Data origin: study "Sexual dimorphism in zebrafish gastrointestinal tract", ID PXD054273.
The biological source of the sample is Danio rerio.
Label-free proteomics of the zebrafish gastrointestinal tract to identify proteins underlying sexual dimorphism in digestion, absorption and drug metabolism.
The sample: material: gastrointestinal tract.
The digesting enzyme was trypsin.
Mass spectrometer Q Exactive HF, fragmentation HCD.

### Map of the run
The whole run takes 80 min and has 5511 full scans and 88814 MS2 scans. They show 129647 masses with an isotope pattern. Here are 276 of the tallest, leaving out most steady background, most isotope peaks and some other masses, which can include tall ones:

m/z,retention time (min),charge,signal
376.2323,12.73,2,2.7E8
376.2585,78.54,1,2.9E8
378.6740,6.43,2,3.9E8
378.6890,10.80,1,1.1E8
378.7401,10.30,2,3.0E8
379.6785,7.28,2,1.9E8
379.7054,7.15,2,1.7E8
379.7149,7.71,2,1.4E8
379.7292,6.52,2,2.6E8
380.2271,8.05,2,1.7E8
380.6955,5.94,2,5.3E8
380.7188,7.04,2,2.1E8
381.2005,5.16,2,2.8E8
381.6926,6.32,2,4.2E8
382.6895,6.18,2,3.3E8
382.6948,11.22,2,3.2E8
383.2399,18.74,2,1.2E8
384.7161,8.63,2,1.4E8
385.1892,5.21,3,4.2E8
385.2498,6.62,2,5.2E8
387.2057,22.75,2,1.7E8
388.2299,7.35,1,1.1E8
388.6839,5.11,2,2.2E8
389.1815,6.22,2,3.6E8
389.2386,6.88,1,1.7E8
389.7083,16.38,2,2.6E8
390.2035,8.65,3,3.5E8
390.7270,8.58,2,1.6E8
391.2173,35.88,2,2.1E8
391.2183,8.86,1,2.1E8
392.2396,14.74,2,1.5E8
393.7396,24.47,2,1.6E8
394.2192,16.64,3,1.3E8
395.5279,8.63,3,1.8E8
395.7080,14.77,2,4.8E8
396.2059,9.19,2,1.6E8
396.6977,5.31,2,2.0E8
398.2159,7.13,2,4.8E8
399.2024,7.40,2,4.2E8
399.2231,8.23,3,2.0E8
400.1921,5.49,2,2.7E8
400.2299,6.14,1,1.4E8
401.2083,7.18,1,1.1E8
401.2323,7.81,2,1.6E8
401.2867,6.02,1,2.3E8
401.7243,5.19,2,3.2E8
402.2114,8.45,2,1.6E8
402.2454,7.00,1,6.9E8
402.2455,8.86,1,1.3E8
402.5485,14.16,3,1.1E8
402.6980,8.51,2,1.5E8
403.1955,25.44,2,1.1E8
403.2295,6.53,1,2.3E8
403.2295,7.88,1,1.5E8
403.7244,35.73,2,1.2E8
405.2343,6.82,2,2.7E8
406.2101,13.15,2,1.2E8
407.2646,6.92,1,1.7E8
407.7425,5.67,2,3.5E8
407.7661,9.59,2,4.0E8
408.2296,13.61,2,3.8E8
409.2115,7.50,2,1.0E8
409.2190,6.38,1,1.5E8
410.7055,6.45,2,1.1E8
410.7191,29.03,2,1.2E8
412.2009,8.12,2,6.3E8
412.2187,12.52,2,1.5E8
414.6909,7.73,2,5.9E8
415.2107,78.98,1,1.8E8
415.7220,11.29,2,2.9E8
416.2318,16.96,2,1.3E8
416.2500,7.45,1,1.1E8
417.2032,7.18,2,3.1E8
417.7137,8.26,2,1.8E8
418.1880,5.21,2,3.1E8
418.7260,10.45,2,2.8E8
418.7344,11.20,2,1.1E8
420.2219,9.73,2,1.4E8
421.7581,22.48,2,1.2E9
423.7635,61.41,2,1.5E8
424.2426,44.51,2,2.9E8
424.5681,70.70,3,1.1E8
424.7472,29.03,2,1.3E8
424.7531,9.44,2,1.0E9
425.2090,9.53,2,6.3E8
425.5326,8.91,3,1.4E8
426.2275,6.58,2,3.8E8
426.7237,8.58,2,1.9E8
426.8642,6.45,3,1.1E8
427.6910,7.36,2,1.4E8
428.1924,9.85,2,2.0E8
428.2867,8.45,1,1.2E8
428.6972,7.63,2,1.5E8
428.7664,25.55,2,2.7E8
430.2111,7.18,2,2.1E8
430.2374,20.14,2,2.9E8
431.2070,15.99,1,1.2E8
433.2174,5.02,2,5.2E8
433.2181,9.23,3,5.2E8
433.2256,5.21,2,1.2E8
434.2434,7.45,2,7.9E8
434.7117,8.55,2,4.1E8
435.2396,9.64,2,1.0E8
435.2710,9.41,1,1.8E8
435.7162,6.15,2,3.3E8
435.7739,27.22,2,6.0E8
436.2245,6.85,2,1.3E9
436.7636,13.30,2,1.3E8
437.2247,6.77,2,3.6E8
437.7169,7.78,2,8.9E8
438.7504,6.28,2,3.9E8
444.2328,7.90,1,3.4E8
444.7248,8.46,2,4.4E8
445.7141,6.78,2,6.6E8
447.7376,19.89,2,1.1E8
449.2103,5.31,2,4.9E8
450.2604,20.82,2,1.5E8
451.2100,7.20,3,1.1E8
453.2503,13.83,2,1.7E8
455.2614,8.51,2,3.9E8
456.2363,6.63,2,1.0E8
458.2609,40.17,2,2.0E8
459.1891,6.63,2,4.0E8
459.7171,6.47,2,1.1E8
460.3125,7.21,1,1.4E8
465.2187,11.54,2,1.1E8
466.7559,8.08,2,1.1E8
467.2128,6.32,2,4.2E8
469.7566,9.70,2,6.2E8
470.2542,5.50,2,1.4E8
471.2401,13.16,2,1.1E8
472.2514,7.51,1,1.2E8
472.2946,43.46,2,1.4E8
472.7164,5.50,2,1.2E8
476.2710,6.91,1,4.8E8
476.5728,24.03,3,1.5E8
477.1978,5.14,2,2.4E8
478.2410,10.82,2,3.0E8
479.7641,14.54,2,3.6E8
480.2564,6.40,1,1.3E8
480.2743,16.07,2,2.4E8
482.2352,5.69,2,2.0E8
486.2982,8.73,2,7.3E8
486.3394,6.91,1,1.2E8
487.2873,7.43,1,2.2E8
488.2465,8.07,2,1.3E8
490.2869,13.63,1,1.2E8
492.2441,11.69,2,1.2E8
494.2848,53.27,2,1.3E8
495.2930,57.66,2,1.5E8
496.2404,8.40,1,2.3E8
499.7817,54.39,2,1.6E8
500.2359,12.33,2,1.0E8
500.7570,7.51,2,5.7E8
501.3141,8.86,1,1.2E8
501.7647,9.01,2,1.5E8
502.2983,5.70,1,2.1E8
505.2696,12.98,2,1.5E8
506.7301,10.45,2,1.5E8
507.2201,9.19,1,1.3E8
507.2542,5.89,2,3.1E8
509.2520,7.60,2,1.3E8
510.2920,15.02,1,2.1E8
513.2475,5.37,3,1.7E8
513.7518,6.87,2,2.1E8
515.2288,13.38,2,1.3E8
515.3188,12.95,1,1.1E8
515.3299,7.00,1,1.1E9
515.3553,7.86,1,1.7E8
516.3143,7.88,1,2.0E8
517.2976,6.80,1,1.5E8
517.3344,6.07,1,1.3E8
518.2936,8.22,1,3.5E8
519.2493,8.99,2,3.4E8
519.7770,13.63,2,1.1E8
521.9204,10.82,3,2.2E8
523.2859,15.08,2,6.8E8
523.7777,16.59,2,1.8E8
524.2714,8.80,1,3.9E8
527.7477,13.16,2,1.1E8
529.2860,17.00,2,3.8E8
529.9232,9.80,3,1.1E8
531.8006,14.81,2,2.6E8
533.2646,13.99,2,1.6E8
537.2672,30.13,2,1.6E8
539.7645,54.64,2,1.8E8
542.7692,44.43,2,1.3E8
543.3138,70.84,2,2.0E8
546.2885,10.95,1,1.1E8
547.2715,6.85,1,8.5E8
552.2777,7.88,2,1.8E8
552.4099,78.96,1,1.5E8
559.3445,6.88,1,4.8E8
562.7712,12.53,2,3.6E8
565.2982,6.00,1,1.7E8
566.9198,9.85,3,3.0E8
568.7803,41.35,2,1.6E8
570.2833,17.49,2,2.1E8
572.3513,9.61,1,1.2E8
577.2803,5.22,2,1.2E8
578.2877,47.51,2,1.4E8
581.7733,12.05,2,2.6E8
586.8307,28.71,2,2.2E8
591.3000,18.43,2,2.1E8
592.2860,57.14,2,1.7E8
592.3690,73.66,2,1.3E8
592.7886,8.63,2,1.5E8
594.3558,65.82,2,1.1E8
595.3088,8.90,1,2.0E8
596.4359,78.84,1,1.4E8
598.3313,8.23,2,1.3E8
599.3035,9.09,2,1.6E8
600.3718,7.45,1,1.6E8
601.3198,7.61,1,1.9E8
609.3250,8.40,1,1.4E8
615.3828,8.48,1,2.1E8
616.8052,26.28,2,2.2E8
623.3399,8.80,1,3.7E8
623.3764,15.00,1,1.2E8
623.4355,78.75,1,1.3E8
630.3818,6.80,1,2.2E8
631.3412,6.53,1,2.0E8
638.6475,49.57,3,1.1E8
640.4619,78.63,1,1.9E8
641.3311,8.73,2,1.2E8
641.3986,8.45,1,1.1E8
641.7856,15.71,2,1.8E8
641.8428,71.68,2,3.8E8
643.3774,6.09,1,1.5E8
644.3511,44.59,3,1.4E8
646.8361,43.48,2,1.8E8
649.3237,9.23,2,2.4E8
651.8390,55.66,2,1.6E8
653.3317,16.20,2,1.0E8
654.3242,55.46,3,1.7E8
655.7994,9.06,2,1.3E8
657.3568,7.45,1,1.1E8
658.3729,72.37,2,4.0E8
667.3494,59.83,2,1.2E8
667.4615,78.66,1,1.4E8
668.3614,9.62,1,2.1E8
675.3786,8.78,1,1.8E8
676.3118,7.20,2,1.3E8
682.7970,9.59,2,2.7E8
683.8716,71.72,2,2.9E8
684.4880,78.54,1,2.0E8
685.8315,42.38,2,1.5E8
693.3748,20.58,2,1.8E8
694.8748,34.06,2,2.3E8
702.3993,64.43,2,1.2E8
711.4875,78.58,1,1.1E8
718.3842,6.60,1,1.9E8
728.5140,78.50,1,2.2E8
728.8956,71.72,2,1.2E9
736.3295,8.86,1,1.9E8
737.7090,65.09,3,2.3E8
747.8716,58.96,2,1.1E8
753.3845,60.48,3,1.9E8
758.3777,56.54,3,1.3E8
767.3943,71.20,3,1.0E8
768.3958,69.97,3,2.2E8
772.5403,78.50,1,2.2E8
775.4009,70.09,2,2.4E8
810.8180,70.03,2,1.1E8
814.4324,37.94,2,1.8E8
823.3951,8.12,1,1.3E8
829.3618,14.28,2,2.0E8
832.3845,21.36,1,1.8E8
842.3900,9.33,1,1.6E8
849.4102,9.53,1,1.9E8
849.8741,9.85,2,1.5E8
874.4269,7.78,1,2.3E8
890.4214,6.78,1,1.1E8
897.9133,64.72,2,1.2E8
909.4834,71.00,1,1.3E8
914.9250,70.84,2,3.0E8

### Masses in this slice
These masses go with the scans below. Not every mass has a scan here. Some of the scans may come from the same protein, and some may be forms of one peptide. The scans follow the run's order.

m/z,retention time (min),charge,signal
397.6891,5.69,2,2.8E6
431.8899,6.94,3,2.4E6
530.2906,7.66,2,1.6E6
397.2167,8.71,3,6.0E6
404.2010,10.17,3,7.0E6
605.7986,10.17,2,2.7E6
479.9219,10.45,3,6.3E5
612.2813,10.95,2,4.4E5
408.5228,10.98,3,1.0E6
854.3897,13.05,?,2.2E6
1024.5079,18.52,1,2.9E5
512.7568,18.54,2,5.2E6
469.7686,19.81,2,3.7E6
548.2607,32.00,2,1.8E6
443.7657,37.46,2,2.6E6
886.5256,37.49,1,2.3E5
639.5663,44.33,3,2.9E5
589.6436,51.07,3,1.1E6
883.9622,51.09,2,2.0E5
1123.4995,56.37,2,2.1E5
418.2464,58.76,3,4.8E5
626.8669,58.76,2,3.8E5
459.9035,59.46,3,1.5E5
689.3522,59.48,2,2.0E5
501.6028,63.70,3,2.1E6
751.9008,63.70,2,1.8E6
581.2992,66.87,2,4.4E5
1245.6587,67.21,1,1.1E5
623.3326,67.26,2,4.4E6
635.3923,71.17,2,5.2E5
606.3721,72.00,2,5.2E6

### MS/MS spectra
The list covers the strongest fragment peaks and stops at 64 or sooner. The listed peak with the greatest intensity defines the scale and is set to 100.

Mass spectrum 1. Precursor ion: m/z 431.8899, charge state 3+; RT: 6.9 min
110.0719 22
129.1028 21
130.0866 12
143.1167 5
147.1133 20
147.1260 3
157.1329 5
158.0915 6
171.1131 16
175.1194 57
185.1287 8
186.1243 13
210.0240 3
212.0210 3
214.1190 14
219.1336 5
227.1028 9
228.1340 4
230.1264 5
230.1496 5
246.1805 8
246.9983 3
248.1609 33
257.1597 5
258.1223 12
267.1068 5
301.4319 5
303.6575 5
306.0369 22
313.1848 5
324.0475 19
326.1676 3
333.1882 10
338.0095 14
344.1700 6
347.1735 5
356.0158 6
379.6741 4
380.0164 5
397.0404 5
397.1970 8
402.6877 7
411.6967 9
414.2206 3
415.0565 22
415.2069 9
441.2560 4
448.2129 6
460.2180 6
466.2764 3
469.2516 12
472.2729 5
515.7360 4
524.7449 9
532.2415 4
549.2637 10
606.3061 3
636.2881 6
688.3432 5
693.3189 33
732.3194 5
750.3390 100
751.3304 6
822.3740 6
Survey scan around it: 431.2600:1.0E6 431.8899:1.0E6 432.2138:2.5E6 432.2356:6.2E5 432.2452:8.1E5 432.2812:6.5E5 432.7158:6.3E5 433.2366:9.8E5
Best match: RKM[Oxidation]SSSEPEVK (prob. 0.90)
Source protein: N-acetyltransferase ESCO1 isoform X1 (esco1, A0A8M2BLF3)
Fragment annotation:
129.10: y1-H2O
130.09: y1-NH3
147.11: y1
246.18: y2
303.66: b5++
347.17: b6++
402.69: b7-H2O++
411.70: b7++
414.22: b3-H2O
415.21: b3-NH3
460.22: b8++
472.27: y4
515.74: b9-H2O++
524.74: b9++
606.31: b5
688.34: y6
822.37: b7

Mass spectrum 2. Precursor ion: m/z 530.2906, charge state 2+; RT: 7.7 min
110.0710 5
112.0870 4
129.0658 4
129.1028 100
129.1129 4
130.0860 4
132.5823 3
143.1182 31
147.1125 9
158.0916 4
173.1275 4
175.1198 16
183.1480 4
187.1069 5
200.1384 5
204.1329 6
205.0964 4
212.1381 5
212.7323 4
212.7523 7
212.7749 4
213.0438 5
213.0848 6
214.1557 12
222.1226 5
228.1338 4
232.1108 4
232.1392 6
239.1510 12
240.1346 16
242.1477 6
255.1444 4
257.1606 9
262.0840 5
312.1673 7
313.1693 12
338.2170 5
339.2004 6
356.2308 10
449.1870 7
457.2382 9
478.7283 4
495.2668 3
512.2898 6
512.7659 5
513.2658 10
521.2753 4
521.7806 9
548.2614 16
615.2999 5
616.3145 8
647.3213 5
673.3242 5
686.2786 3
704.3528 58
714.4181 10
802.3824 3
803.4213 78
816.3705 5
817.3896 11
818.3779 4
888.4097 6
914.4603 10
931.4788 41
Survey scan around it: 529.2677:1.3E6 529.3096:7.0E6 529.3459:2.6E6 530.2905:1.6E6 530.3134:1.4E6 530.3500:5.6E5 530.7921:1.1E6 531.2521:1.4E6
Best match: KQVGVVC[Carbamidomethyl]NR (prob. 0.99)
Source protein: chitin synthase (chs1, E7F1A0)
Fragment annotation:
112.09: Imm-R-NH3
129.11: Imm-R
158.09: y1-NH3
175.12: y1
200.14: int. QV-CO
228.13: int. QV
239.15: b2-H2O
240.13: b2-NH3
257.16: b2
338.22: b3-H2O
339.20: b3-NH3
356.23: b3
449.19: y3
521.78: parent-NH3++
548.26: y4
704.35: y6
803.42: y7
914.46: y8-NH3
931.48: y8

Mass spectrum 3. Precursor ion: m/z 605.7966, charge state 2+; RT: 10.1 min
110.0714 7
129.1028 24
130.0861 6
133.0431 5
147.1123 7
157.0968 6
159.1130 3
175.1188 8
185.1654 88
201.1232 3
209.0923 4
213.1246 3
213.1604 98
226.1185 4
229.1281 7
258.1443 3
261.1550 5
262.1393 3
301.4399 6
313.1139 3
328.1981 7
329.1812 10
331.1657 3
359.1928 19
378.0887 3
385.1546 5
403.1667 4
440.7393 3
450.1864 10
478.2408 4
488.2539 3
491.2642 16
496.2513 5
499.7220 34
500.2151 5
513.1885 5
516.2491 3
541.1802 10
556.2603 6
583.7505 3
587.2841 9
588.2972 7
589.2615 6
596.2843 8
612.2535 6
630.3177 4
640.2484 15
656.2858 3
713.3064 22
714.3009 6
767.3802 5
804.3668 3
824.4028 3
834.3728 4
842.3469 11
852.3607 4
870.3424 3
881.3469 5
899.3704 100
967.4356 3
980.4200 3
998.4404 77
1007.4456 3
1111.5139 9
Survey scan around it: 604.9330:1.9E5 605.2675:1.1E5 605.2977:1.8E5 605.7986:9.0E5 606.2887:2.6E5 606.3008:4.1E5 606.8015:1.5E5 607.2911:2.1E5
Best match: VLVGEGC[Carbamidomethyl]HPDK (prob. 0.99)
Source protein: Filamin-C isoform X1 (flnca, A0AC58IZ27)
Fragment annotation:
110.07: Imm-H
129.10: y1-H2O
130.09: y1-NH3
133.04: Imm-C(cam)
147.11: y1
157.10: int. VG
185.17: a2
213.16: b2
262.14: y2
359.19: y3
450.19: y8++
478.24: y4-H2O
496.25: y4
499.72: y9++
556.26: y10++
656.29: y5
713.31: y6
842.35: y7
881.35: y8-H2O
899.37: y8
980.42: y9-H2O
998.44: y9
1111.51: y10

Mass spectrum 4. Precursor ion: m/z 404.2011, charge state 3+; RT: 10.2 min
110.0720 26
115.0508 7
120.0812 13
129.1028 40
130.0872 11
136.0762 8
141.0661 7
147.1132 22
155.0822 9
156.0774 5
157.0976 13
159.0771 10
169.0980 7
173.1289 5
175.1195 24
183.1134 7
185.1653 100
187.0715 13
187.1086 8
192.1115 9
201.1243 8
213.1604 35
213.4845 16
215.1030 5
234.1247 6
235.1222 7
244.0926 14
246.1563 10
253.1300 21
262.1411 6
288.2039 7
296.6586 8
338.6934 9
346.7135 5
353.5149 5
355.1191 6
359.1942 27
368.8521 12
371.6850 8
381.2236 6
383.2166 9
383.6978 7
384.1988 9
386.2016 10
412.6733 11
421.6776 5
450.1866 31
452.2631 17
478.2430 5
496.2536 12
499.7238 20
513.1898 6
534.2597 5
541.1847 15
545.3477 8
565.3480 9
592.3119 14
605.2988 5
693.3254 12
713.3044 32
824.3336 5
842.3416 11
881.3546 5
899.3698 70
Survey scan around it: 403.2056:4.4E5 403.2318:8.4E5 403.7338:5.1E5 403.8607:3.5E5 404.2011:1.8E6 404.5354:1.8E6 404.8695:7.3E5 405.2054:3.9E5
The same neutral mass as scan 3, at another charge and at about the same time. The peaks in common include scan 3's y2, y3, y4, y6, y7, y8, y8++ and y9++.
Best match: VLVGEGC[Carbamidomethyl]HPDK (prob. 0.99)
Source protein: Filamin-C isoform X1 (flnca, A0AC58IZ27)
Fragment annotation:
110.07: Imm-H
129.10: y1-H2O
130.09: y1-NH3
147.11: y1
157.10: int. VG
159.08: int. GE-CO
185.17: a2
187.07: int. GE
213.16: b2
244.09: int. GEG
262.14: y2
355.12: int. GC[Carbamidomethyl]H
359.19: y3
412.67: y7-H2O++
421.68: y7++
450.19: y8++
478.24: y4-H2O
496.25: y4
499.72: y9++
713.30: y6
824.33: y7-H2O
842.34: y7
881.35: y8-H2O
899.37: y8

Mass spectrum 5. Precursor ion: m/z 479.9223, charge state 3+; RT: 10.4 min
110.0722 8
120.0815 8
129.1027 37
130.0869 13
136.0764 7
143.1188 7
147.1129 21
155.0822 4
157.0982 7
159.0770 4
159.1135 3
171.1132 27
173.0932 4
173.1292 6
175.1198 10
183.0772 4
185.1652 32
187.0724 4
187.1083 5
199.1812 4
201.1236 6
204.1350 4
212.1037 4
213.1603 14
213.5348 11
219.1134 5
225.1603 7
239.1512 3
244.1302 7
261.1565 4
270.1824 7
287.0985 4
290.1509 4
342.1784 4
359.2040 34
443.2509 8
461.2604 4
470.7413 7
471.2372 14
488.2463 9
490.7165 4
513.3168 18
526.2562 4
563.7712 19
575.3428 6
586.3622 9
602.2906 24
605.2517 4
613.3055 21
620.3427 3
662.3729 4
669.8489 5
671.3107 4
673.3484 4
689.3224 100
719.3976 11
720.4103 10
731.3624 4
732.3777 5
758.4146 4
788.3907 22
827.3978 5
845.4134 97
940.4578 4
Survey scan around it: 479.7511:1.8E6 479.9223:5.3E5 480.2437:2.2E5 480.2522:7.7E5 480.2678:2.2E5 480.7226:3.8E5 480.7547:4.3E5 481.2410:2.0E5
Relative to scan 4, the neutral mass is about 227.16 Da heavier. Shared peaks include that scan's b2 and y1. Moved by the same mass, divided by the ion's charge: that scan's y3 to 586.36 (y5 here), y6 to 940.46 (y8 here), y8++ to 563.77 (y10++ here), y9++ to 613.31 (y11++ here).
Best match: VLVGEGC[Carbamidomethyl]HPDKVK (prob. 0.99)
Source protein: Filamin-C isoform X1 (flnca, A0AC58IZ27)
Fragment annotation:
110.07: Imm-H
129.10: y1-H2O
130.09: y1-NH3
147.11: y1
185.17: a2
213.16: b2
270.18: int. LVG
470.74: y8++
526.26: y9-H2O++
563.77: y10++
586.36: y5
613.31: y11++
669.85: y12++
940.46: y8

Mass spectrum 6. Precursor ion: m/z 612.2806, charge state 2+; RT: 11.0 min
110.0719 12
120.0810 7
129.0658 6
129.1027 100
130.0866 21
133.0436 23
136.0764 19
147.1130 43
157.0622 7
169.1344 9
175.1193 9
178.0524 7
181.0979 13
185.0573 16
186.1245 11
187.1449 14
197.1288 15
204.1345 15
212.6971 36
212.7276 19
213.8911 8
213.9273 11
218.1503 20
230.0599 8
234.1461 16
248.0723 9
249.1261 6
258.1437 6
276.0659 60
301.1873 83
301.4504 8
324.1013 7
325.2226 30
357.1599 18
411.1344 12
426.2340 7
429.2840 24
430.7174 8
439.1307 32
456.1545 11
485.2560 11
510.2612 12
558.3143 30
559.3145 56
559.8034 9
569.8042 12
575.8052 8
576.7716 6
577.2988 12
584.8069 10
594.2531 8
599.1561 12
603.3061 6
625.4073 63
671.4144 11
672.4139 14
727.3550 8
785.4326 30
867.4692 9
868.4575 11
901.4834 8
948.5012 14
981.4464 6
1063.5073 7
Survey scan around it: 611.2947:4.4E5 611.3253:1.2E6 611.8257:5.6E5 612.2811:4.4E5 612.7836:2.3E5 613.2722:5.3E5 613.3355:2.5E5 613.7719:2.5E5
Best match: C[Carbamidomethyl]DYC[Carbamidomethyl]PVKPGK (prob. 0.99)
Source protein: Filamin-C isoform X1 (flnca, A0AC58IZ27)
Fragment annotation:
129.10: y1-H2O
130.09: y1-NH3
133.04: a1
136.08: Imm-Y
147.11: y1
169.13: int. PV-CO
186.12: y2-H2O
197.13: int. PV
204.13: y2
248.07: a2
276.07: b2
301.19: y3
324.10: int. YC[Carbamidomethyl]
325.22: int. PVK
357.16: int. C[Carbamidomethyl]PV
411.13: a3
429.28: y4
439.13: b3
485.26: int. C[Carbamidomethyl]PVK
599.16: b4
625.41: y6
785.43: y7
948.50: y8
1063.51: y9

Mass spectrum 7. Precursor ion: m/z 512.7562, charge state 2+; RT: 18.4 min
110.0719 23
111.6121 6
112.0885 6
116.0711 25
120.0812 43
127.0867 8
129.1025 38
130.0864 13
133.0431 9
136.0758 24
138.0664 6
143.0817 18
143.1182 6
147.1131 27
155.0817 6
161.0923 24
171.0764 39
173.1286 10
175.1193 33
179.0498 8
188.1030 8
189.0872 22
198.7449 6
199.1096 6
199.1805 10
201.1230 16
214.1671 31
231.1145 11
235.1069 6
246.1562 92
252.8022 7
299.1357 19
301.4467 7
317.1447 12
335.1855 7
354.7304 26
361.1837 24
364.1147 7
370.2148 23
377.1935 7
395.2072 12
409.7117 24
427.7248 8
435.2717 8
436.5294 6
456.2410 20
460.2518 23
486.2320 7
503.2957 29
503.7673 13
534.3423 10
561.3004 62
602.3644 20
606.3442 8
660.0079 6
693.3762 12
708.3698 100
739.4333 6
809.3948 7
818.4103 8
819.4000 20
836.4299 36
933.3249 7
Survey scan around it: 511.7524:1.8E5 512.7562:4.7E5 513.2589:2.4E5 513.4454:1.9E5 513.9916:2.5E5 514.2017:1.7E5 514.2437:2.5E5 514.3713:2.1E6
Best match: STQFTVDAR (prob. 0.99)
Source protein: Filamin-C isoform X1 (flnca, A0AC58IZ27)
Fragment annotation:
112.09: Imm-R-NH3
120.08: Imm-F
161.09: a2
171.08: b2-H2O
173.13: int. TV-CO
175.12: y1
189.09: b2
201.12: int. TV
246.16: y2
299.14: b3-H2O
317.14: b3
361.18: y3
409.71: y7-H2O++
460.25: y4
561.30: y5
708.37: y6
818.41: y7-H2O
819.40: y7-NH3
836.43: y7

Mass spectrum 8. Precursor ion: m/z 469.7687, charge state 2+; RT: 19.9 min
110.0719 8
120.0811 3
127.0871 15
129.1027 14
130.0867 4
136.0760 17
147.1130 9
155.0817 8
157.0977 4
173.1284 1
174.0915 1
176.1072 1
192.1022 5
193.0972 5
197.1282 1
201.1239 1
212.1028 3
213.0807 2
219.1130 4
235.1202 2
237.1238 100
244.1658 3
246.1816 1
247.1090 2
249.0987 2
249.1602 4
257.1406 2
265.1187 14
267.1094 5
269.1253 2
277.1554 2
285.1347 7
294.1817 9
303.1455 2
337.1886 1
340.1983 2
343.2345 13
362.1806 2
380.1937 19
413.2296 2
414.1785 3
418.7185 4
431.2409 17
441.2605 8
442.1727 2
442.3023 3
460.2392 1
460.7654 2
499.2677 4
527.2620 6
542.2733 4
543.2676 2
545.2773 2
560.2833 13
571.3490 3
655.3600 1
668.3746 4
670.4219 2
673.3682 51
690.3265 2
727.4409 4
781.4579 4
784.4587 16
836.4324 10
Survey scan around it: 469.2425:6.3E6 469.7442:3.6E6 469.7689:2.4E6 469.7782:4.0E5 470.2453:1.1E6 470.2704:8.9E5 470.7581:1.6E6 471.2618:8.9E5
Best match: GPGGVEVPVK (prob. 0.99)
Source protein: Filamin-C isoform X1 (flnca, A0AC58IZ27)
Fragment annotation:
127.09: a2
129.10: y1-H2O
130.09: y1-NH3
147.11: y1
155.08: b2
212.10: b3
246.18: y2
269.13: b4
343.23: y3
441.26: y9++
442.30: y4
460.77: parent-H2O++
571.35: y5
670.42: y6
727.44: y7
784.46: y8

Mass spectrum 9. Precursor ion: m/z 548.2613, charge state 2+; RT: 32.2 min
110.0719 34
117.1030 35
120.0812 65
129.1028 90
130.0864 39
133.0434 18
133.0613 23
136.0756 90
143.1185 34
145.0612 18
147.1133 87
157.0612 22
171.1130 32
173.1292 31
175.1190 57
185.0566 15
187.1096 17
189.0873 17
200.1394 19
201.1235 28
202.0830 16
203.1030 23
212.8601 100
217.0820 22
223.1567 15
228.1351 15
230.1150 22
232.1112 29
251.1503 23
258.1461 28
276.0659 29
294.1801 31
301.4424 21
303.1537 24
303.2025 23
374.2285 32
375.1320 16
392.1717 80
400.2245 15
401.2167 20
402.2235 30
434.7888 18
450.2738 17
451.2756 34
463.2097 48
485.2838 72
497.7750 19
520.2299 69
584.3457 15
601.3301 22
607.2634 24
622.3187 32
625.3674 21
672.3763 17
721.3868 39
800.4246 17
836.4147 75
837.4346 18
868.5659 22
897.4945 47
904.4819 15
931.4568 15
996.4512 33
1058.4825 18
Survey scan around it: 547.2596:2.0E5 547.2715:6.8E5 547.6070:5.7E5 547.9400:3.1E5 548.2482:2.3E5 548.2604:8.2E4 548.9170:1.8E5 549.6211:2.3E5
Best match: VC[Carbamidomethyl]DVGDGVFK (prob. 0.99)
Source protein: Filamin-C isoform X1 (flnca, A0AC58IZ27)
Fragment annotation:
120.08: Imm-F
129.10: y1-H2O
130.09: y1-NH3
133.04: Imm-C(cam)
147.11: y1
232.11: a2
294.18: y2
303.15: y6-NH3++
375.13: b3
450.27: y4
622.32: y6
721.39: y7
836.41: y8
996.45: y9

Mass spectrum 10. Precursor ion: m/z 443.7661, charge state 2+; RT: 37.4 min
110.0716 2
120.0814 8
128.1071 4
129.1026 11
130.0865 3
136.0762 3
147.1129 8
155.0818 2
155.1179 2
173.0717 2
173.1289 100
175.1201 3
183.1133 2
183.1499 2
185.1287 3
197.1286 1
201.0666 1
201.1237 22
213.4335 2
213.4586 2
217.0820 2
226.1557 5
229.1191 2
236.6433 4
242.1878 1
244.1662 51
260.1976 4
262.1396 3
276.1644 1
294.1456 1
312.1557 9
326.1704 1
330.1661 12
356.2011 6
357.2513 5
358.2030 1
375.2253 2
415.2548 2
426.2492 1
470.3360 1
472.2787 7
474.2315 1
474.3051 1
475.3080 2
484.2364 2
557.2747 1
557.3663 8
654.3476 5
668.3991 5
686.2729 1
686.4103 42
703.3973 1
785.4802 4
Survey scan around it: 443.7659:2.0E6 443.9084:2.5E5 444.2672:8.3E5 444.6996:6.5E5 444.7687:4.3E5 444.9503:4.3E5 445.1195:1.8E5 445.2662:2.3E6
Best match: TVESLLPK (prob. 0.99)
Source protein: Surfactant protein Bb (sftpbb, B8JK19)
Fragment annotation:
129.10: y1-H2O
130.09: y1-NH3
147.11: y1
173.13: a2
183.11: b2-H2O
201.12: b2
217.08: int. ES
226.16: y2-H2O
229.12: int. VE
244.17: y2
312.16: b3-H2O
330.17: b3
357.25: y3
470.34: y4
557.37: y5
668.40: y6-H2O
686.41: y6
785.48: y7

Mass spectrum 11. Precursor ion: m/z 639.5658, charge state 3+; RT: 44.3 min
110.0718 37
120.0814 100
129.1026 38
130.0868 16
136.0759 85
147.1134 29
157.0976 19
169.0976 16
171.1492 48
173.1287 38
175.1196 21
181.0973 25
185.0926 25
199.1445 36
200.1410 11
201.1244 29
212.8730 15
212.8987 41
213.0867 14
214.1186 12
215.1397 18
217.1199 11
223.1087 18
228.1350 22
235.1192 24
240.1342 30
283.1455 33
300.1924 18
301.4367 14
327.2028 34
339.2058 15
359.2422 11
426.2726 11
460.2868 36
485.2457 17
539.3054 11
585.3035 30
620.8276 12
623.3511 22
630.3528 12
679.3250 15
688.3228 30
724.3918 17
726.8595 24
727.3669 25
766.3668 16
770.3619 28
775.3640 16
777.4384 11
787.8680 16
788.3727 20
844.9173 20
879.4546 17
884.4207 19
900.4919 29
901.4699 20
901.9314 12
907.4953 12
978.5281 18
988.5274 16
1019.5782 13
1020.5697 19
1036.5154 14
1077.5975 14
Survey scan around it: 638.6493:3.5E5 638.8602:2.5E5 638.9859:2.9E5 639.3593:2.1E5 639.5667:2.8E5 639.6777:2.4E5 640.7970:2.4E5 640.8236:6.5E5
Best match: not identified

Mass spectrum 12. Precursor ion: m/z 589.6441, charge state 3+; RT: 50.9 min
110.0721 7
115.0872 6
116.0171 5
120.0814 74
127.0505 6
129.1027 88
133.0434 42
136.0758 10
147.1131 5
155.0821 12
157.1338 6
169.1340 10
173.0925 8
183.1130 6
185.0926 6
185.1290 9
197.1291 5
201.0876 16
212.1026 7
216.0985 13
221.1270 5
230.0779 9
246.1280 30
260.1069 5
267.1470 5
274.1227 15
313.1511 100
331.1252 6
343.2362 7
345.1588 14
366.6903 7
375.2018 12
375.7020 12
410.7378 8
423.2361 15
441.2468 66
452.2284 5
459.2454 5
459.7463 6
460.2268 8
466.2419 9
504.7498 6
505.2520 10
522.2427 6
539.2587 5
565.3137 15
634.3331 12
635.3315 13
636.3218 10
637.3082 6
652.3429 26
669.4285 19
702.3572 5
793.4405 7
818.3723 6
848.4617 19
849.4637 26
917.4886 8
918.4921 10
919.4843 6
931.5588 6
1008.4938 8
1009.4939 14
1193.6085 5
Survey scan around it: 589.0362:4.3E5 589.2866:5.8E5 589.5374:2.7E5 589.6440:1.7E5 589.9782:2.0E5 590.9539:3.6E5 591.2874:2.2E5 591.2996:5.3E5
Best match: GDGTFVC[Carbamidomethyl]VYVPTKPVK (prob. 0.90)
Source protein: Filamin-C isoform X1 (flnca, A0AC58IZ27)
Fragment annotation:
120.08: Imm-F
129.10: y1-H2O
133.04: Imm-C(cam)
136.08: Imm-Y
147.11: y1
230.08: b3
331.13: b4
343.24: y3
669.43: y6
931.56: y8

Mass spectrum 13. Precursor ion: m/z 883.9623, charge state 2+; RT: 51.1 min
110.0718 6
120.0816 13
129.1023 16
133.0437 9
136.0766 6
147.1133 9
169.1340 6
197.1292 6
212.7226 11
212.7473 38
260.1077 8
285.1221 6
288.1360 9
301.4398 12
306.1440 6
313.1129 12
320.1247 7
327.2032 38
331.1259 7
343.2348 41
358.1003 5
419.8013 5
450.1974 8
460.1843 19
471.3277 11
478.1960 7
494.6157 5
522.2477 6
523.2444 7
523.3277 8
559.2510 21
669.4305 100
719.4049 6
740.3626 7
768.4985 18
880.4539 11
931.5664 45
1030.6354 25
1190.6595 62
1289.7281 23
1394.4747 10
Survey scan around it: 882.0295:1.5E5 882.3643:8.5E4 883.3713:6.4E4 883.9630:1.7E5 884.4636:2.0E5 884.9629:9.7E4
The same neutral mass as scan 12, in a different charge state and at about the same time. Recurring here: that scan's b4, y1, y3, y6 and y8.
Best match: GDGTFVC[Carbamidomethyl]VYVPTKPVK (prob. 0.99)
Source protein: Filamin-C isoform X1 (flnca, A0AC58IZ27)
Fragment annotation:
120.08: Imm-F
129.10: y1-H2O
133.04: Imm-C(cam)
136.08: Imm-Y
147.11: y1
169.13: int. VP-CO
197.13: int. VP
260.11: int. VC[Carbamidomethyl]
288.14: int. GTF-H2O
306.14: int. GTF
313.11: b4-H2O
327.20: int. PTK
331.13: b4
343.23: y3
450.20: a5
460.18: b5-H2O
471.33: y4
478.20: b5
523.33: int. PTKPV
559.25: b6-H2O
669.43: y6
768.50: y7
931.57: y8
1030.64: y9
1190.66: y10
1289.73: y11

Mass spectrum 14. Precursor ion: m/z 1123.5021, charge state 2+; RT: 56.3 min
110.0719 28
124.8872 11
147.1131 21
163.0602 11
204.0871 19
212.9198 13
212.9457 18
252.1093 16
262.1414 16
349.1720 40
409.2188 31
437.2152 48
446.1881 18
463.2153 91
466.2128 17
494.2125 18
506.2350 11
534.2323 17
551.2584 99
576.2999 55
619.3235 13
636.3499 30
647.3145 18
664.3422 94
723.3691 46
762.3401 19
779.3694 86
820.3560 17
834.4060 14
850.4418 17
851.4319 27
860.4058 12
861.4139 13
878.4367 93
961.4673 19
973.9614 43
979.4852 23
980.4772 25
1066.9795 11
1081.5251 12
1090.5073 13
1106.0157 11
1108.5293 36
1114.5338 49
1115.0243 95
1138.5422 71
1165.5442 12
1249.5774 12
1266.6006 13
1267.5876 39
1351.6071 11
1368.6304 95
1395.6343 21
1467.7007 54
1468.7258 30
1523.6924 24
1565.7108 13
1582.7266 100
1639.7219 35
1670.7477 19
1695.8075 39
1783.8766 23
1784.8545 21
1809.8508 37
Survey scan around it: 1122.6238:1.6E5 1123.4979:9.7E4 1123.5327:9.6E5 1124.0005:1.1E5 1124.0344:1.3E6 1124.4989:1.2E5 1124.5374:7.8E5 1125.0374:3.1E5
Best match: IC[Carbamidomethyl]GYLPEHYEDTC[Carbamidomethyl]NTFVK (prob. 0.60)
Source protein: Surfactant protein Bb (sftpbb, B8JK19), if the peptide is right
Fragment annotation:
110.07: Imm-H
147.11: y1
466.21: a4
494.21: b4
820.36: y13++
1639.72: y13

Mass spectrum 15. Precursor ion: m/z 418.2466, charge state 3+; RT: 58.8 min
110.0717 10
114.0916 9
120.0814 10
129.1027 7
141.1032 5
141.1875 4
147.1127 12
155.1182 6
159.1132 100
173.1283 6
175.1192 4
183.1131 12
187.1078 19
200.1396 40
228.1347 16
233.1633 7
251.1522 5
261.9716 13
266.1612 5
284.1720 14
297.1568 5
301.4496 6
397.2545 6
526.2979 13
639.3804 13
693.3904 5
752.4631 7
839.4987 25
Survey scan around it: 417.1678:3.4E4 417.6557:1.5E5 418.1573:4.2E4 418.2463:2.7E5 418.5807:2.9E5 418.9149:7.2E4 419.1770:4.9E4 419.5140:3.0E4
Best match: SVNLSLLELHK (prob. 0.99)
Source protein: Ferritin (fth1b, Q66HX7)
Fragment annotation:
110.07: Imm-H
129.10: y1-H2O
147.11: y1
159.11: a2
187.11: b2
200.14: int. NL-CO
228.13: int. NL
251.15: int. LH
266.16: y2-H2O
284.17: y2
397.25: y3
526.30: y4
639.38: y5
752.46: y6
839.50: y7

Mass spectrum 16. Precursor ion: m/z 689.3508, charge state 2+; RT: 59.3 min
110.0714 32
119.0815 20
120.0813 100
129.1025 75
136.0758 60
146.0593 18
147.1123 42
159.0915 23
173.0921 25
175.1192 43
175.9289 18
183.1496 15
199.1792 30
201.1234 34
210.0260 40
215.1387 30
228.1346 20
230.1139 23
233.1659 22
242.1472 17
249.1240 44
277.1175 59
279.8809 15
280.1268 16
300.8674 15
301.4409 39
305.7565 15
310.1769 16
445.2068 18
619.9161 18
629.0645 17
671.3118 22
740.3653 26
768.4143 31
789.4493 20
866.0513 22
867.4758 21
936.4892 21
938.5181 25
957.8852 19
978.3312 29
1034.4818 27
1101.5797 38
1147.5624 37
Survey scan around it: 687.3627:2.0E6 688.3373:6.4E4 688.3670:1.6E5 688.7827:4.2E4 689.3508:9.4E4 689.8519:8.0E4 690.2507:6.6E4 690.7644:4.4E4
Best match: FEYAVGHWLQK (prob. 0.99)
Source protein: chitin synthase (chs1, E7F1A0)
Fragment annotation:
110.07: Imm-H
120.08: Imm-F
129.10: y1-H2O
136.08: Imm-Y
147.11: y1
159.09: Imm-W
228.13: int. AVG
249.12: a2
277.12: b2
768.41: y6
867.48: y7
938.52: y8
1101.58: y9

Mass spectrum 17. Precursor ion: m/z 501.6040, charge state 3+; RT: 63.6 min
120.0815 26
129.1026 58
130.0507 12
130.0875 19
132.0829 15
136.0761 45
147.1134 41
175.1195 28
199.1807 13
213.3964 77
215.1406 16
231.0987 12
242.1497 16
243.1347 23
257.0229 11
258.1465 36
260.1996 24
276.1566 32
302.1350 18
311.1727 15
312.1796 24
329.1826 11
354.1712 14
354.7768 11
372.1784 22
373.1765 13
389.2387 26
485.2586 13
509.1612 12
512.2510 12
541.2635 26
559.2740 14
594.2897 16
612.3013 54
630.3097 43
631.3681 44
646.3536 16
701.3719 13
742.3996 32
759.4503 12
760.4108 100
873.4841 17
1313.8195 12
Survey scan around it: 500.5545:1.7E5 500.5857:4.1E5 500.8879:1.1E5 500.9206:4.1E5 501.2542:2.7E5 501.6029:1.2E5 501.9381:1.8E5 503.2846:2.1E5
Best match: EKTEAAIEELLEK (prob. 0.99)
Source protein: Surfactant protein Bb (sftpbb, B8JK19)
Fragment annotation:
129.10: y1-H2O
130.09: y1-NH3
147.11: y1
215.14: int. IE-CO
231.10: int. TE
243.13: int. IE
258.15: b2
276.16: y2
302.14: int. TEA
372.18: int. IEE
389.24: y3
485.26: int. IEEL
541.26: b5-H2O
559.27: b5
612.30: b6-H2O
630.31: b6
631.37: y5
742.40: y6-H2O
760.41: y6

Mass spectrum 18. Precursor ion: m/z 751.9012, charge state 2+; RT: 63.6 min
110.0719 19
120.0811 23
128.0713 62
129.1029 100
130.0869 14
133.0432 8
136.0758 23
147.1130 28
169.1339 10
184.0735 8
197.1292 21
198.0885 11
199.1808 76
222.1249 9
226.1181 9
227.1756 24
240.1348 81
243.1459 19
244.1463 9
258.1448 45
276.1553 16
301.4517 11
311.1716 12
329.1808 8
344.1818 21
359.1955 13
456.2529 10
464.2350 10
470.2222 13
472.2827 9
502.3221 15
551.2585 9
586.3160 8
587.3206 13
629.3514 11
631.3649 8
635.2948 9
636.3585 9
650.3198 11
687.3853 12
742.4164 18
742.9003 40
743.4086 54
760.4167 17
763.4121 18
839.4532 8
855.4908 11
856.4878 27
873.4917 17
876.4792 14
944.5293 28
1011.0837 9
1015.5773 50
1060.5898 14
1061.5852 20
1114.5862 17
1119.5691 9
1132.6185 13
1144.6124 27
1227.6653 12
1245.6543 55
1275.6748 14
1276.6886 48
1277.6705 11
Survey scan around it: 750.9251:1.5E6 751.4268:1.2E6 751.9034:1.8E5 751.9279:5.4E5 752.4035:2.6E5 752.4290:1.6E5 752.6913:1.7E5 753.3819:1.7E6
Same neutral mass as scan 17, in a different charge state and at about the same time. Recurring here: scan 17's b2, y1, y2, y5 and y6.
Best match: EKTEAAIEELLEK (prob. 0.99)
Source protein: Surfactant protein Bb (sftpbb, B8JK19)
Fragment annotation:
129.10: y1-H2O
130.09: y1-NH3
147.11: y1
240.13: b2-H2O
258.14: b2
276.16: y2
359.20: b3
470.22: b4-H2O
502.32: y4
631.36: y5
687.39: y12++
742.90: parent-H2O++
743.41: parent-H2O++ M+1
760.42: y6
855.49: y7-H2O
873.49: y7
944.53: y8
1015.58: y9
1144.61: y10
1227.67: b11
1245.65: y11

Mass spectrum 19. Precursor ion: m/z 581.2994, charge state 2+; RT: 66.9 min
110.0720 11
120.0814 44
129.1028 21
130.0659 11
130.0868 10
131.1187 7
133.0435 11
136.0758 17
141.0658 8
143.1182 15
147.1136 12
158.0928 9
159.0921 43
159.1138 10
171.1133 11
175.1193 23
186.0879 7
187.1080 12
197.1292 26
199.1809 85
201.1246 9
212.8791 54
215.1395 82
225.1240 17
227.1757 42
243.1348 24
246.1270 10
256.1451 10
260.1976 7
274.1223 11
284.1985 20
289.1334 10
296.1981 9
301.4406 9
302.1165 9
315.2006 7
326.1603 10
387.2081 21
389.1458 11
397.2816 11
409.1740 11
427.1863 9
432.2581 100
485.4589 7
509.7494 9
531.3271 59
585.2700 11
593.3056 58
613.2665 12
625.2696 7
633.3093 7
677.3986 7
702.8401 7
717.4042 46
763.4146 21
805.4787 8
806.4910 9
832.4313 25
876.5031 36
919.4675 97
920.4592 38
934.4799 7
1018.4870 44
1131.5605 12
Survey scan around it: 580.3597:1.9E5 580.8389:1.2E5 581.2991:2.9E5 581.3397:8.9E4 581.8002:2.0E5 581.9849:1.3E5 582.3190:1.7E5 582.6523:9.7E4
Best match: ELSDWVGSLR (prob. 0.99)
Source protein: Ferritin (fth1b, Q66HX7)
Fragment annotation:
158.09: y1-NH3
159.09: Imm-W
175.12: y1
215.14: a2
225.12: b2-H2O
243.13: b2
389.15: int. SDW
427.19: b4-H2O
432.26: y4
531.33: y5
613.27: b5-H2O
717.40: y6
832.43: y7
919.47: y8

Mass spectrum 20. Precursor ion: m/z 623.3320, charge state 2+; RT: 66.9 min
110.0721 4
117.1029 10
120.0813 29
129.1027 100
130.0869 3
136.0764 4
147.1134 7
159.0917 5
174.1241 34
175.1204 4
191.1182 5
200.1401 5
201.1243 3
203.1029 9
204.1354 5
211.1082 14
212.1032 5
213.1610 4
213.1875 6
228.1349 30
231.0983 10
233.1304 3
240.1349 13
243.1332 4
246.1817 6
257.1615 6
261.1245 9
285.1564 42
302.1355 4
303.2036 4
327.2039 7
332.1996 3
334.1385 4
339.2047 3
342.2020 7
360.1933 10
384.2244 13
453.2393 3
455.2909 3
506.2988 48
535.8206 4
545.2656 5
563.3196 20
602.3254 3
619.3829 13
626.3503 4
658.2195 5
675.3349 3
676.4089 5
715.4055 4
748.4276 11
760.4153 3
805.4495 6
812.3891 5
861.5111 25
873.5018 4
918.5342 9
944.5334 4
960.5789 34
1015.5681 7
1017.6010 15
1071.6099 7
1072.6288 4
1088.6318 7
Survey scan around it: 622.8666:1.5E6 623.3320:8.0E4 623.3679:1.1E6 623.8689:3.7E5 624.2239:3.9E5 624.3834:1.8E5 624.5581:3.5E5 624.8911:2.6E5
Against scan 18, the neutral mass is about 257.14 Da lighter. The peaks in common include scan 18's y1, y6, y7, y8 and y9.
Best match: TEAAIEELLEK (prob. 0.90)
Source protein: Surfactant protein Bb (sftpbb, B8JK19)
Fragment annotation:
129.10: y1-H2O
130.09: y1-NH3
147.11: y1
203.10: a2
231.10: b2
302.14: b3
760.42: y6
873.50: y7
944.53: y8
1015.57: y9

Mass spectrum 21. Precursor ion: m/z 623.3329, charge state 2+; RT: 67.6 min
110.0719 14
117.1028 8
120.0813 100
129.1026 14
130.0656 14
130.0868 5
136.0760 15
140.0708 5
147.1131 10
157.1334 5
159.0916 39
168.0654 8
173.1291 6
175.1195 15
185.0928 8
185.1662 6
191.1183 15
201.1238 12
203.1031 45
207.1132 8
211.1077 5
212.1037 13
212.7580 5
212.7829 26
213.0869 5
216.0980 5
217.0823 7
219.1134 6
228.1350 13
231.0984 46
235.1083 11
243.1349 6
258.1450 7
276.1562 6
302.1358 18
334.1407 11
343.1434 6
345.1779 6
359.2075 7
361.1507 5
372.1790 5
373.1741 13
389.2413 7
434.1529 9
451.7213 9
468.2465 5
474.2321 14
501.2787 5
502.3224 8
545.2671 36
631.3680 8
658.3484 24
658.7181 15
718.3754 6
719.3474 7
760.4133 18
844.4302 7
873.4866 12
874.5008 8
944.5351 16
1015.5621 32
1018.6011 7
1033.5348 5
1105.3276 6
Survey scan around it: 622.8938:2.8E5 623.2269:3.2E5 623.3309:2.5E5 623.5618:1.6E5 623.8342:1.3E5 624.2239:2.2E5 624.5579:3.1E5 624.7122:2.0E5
Same precursor as scan 20. Recurring here: that scan's b2, b3, y1, y6, y7, y8 and y9.
Best match: TEAAIEELLEK (prob. 0.99)
Source protein: Surfactant protein Bb (sftpbb, B8JK19)
Fragment annotation:
129.10: y1-H2O
130.09: y1-NH3
147.11: y1
203.10: a2
213.09: b2-H2O
231.10: b2
258.15: y2-H2O
276.16: y2
302.14: b3
345.18: a4
372.18: int. IEE
373.17: b4
389.24: y3
468.25: b5-H2O
502.32: y4
631.37: y5
760.41: y6
873.49: y7
944.54: y8
1015.56: y9

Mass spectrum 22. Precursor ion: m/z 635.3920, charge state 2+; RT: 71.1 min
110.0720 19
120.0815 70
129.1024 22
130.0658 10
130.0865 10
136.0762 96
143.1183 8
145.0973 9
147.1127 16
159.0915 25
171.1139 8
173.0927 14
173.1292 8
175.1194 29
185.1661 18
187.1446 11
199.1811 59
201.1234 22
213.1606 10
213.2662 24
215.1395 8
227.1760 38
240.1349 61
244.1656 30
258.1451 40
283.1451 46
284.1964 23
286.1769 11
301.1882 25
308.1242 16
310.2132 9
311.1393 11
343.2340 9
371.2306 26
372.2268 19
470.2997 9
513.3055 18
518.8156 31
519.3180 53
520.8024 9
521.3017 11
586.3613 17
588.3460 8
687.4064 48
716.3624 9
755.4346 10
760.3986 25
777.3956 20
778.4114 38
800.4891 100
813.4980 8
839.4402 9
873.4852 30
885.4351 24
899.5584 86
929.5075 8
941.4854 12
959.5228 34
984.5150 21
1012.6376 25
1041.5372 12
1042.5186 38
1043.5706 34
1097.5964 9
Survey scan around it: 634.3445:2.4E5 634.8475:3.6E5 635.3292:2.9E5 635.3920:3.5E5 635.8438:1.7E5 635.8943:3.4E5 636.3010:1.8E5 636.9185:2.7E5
Best match: GSLLVLTTLAGPK (prob. 0.99)
Source protein: chitin synthase (chs1, E7F1A0)
Fragment annotation:
129.10: y1-H2O
130.09: y1-NH3
147.11: y1
240.13: b3-H2O
244.17: y2
258.15: b3
286.18: int. TLA
301.19: y3
343.23: a4
371.23: b4
372.23: y4
470.30: b5
586.36: y6
687.41: y7
800.49: y8
899.56: y9
1012.64: y10

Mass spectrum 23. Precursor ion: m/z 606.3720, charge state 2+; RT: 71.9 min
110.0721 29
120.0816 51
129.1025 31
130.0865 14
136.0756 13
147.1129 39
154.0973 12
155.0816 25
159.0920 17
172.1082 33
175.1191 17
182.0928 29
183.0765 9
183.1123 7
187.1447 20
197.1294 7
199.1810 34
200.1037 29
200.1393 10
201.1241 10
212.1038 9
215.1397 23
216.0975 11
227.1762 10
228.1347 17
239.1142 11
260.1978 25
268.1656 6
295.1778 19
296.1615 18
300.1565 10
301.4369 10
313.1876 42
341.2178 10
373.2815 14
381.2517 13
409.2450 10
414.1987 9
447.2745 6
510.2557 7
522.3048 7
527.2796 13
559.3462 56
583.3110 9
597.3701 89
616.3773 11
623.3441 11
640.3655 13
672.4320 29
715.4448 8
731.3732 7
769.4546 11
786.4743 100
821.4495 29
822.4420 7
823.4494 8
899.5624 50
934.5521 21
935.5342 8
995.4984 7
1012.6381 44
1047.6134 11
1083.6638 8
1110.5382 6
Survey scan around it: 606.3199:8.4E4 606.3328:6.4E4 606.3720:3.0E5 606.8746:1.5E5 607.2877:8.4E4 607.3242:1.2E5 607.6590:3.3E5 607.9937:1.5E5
Best match: QALINIGEILK (prob. 0.99)
Source protein: 2-iminobutanoate/2-iminopropanoate deaminase (rida, Q6AXL2)
Fragment annotation:
129.10: y1-H2O
130.09: y1-NH3
147.11: y1
172.11: a2
182.09: b2-H2O
183.08: b2-NH3
199.18: int. LI-CO
200.10: b2
200.14: int. IN-CO
227.18: int. LI
228.13: int. IN
260.20: y2
295.18: b3-H2O
296.16: b3-NH3
300.16: int. IGE
313.19: b3
341.22: int. LIN
373.28: y3
409.25: b4-NH3
414.20: int. NIGE
522.30: b5-H2O
559.35: y5
597.37: parent-H2O++
672.43: y6
769.45: y7-NH3
786.47: y7
821.45: b8-H2O
822.44: b8-NH3
899.56: y8
1012.64: y9
1047.61: b10-H2O

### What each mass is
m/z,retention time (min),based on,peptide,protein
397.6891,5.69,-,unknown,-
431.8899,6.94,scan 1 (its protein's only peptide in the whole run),RKM[Oxidation]SSSEPEVK,esco1 (rests on one peptide)
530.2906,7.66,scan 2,KQVGVVC[Carbamidomethyl]NR,chs1
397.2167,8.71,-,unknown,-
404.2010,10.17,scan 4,VLVGEGC[Carbamidomethyl]HPDK,flnca
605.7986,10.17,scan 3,VLVGEGC[Carbamidomethyl]HPDK,flnca
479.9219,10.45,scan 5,VLVGEGC[Carbamidomethyl]HPDKVK,flnca
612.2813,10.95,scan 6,C[Carbamidomethyl]DYC[Carbamidomethyl]PVKPGK,flnca
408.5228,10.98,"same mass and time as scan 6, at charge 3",C[Carbamidomethyl]DYC[Carbamidomethyl]PVKPGK,flnca
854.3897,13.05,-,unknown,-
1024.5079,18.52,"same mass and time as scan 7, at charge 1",STQFTVDAR,flnca
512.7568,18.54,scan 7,STQFTVDAR,flnca
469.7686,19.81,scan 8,GPGGVEVPVK,flnca
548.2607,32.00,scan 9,VC[Carbamidomethyl]DVGDGVFK,flnca
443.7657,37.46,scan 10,TVESLLPK,sftpbb
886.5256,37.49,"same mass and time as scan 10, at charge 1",TVESLLPK,sftpbb
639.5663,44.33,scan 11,unknown,-
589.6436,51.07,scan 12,GDGTFVC[Carbamidomethyl]VYVPTKPVK,flnca
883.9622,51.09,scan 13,GDGTFVC[Carbamidomethyl]VYVPTKPVK,flnca
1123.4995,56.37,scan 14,IC[Carbamidomethyl]GYLPEHYEDTC[Carbamidomethyl]NTFVK (uncertain),"sftpbb, if the peptide is right"
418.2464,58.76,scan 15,SVNLSLLELHK,fth1b
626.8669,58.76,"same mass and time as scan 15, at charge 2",SVNLSLLELHK,fth1b
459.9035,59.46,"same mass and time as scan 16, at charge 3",FEYAVGHWLQK,chs1
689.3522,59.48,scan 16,FEYAVGHWLQK,chs1
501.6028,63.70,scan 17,EKTEAAIEELLEK,sftpbb
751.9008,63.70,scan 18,EKTEAAIEELLEK,sftpbb
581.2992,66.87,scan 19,ELSDWVGSLR,fth1b
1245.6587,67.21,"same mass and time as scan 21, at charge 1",TEAAIEELLEK,sftpbb
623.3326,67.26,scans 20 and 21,TEAAIEELLEK,sftpbb
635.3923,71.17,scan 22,GSLLVLTTLAGPK,chs1
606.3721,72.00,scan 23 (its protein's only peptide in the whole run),QALINIGEILK,rida (rests on one peptide)

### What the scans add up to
- Scans 2, 16 and 22: 3 peptides of chitin synthase (chs1, E7F1A0). These scans cover residues 62-74, 738-748 and 1032-1040 of its 1463 residues.
- Scans 3, 4, 5, 6, 7, 8, 9, 12 and 13: 7 peptides of Filamin-C isoform X1 (flnca, A0AC58IZ27). These scans cover residues 540-569, 712-720, 747-762 and 781-793 of its 2720 residues.
- Scans 10, 17, 18, 20 and 21: 3 peptides of Surfactant protein Bb (sftpbb, B8JK19). These scans cover residues 161-181 of its 317 residues. Scan 14 may belong here too.
- Scans 15 and 19: 2 peptides of Ferritin (fth1b, Q66HX7). These scans cover residues 106-116 and 144-153 of its 177 residues.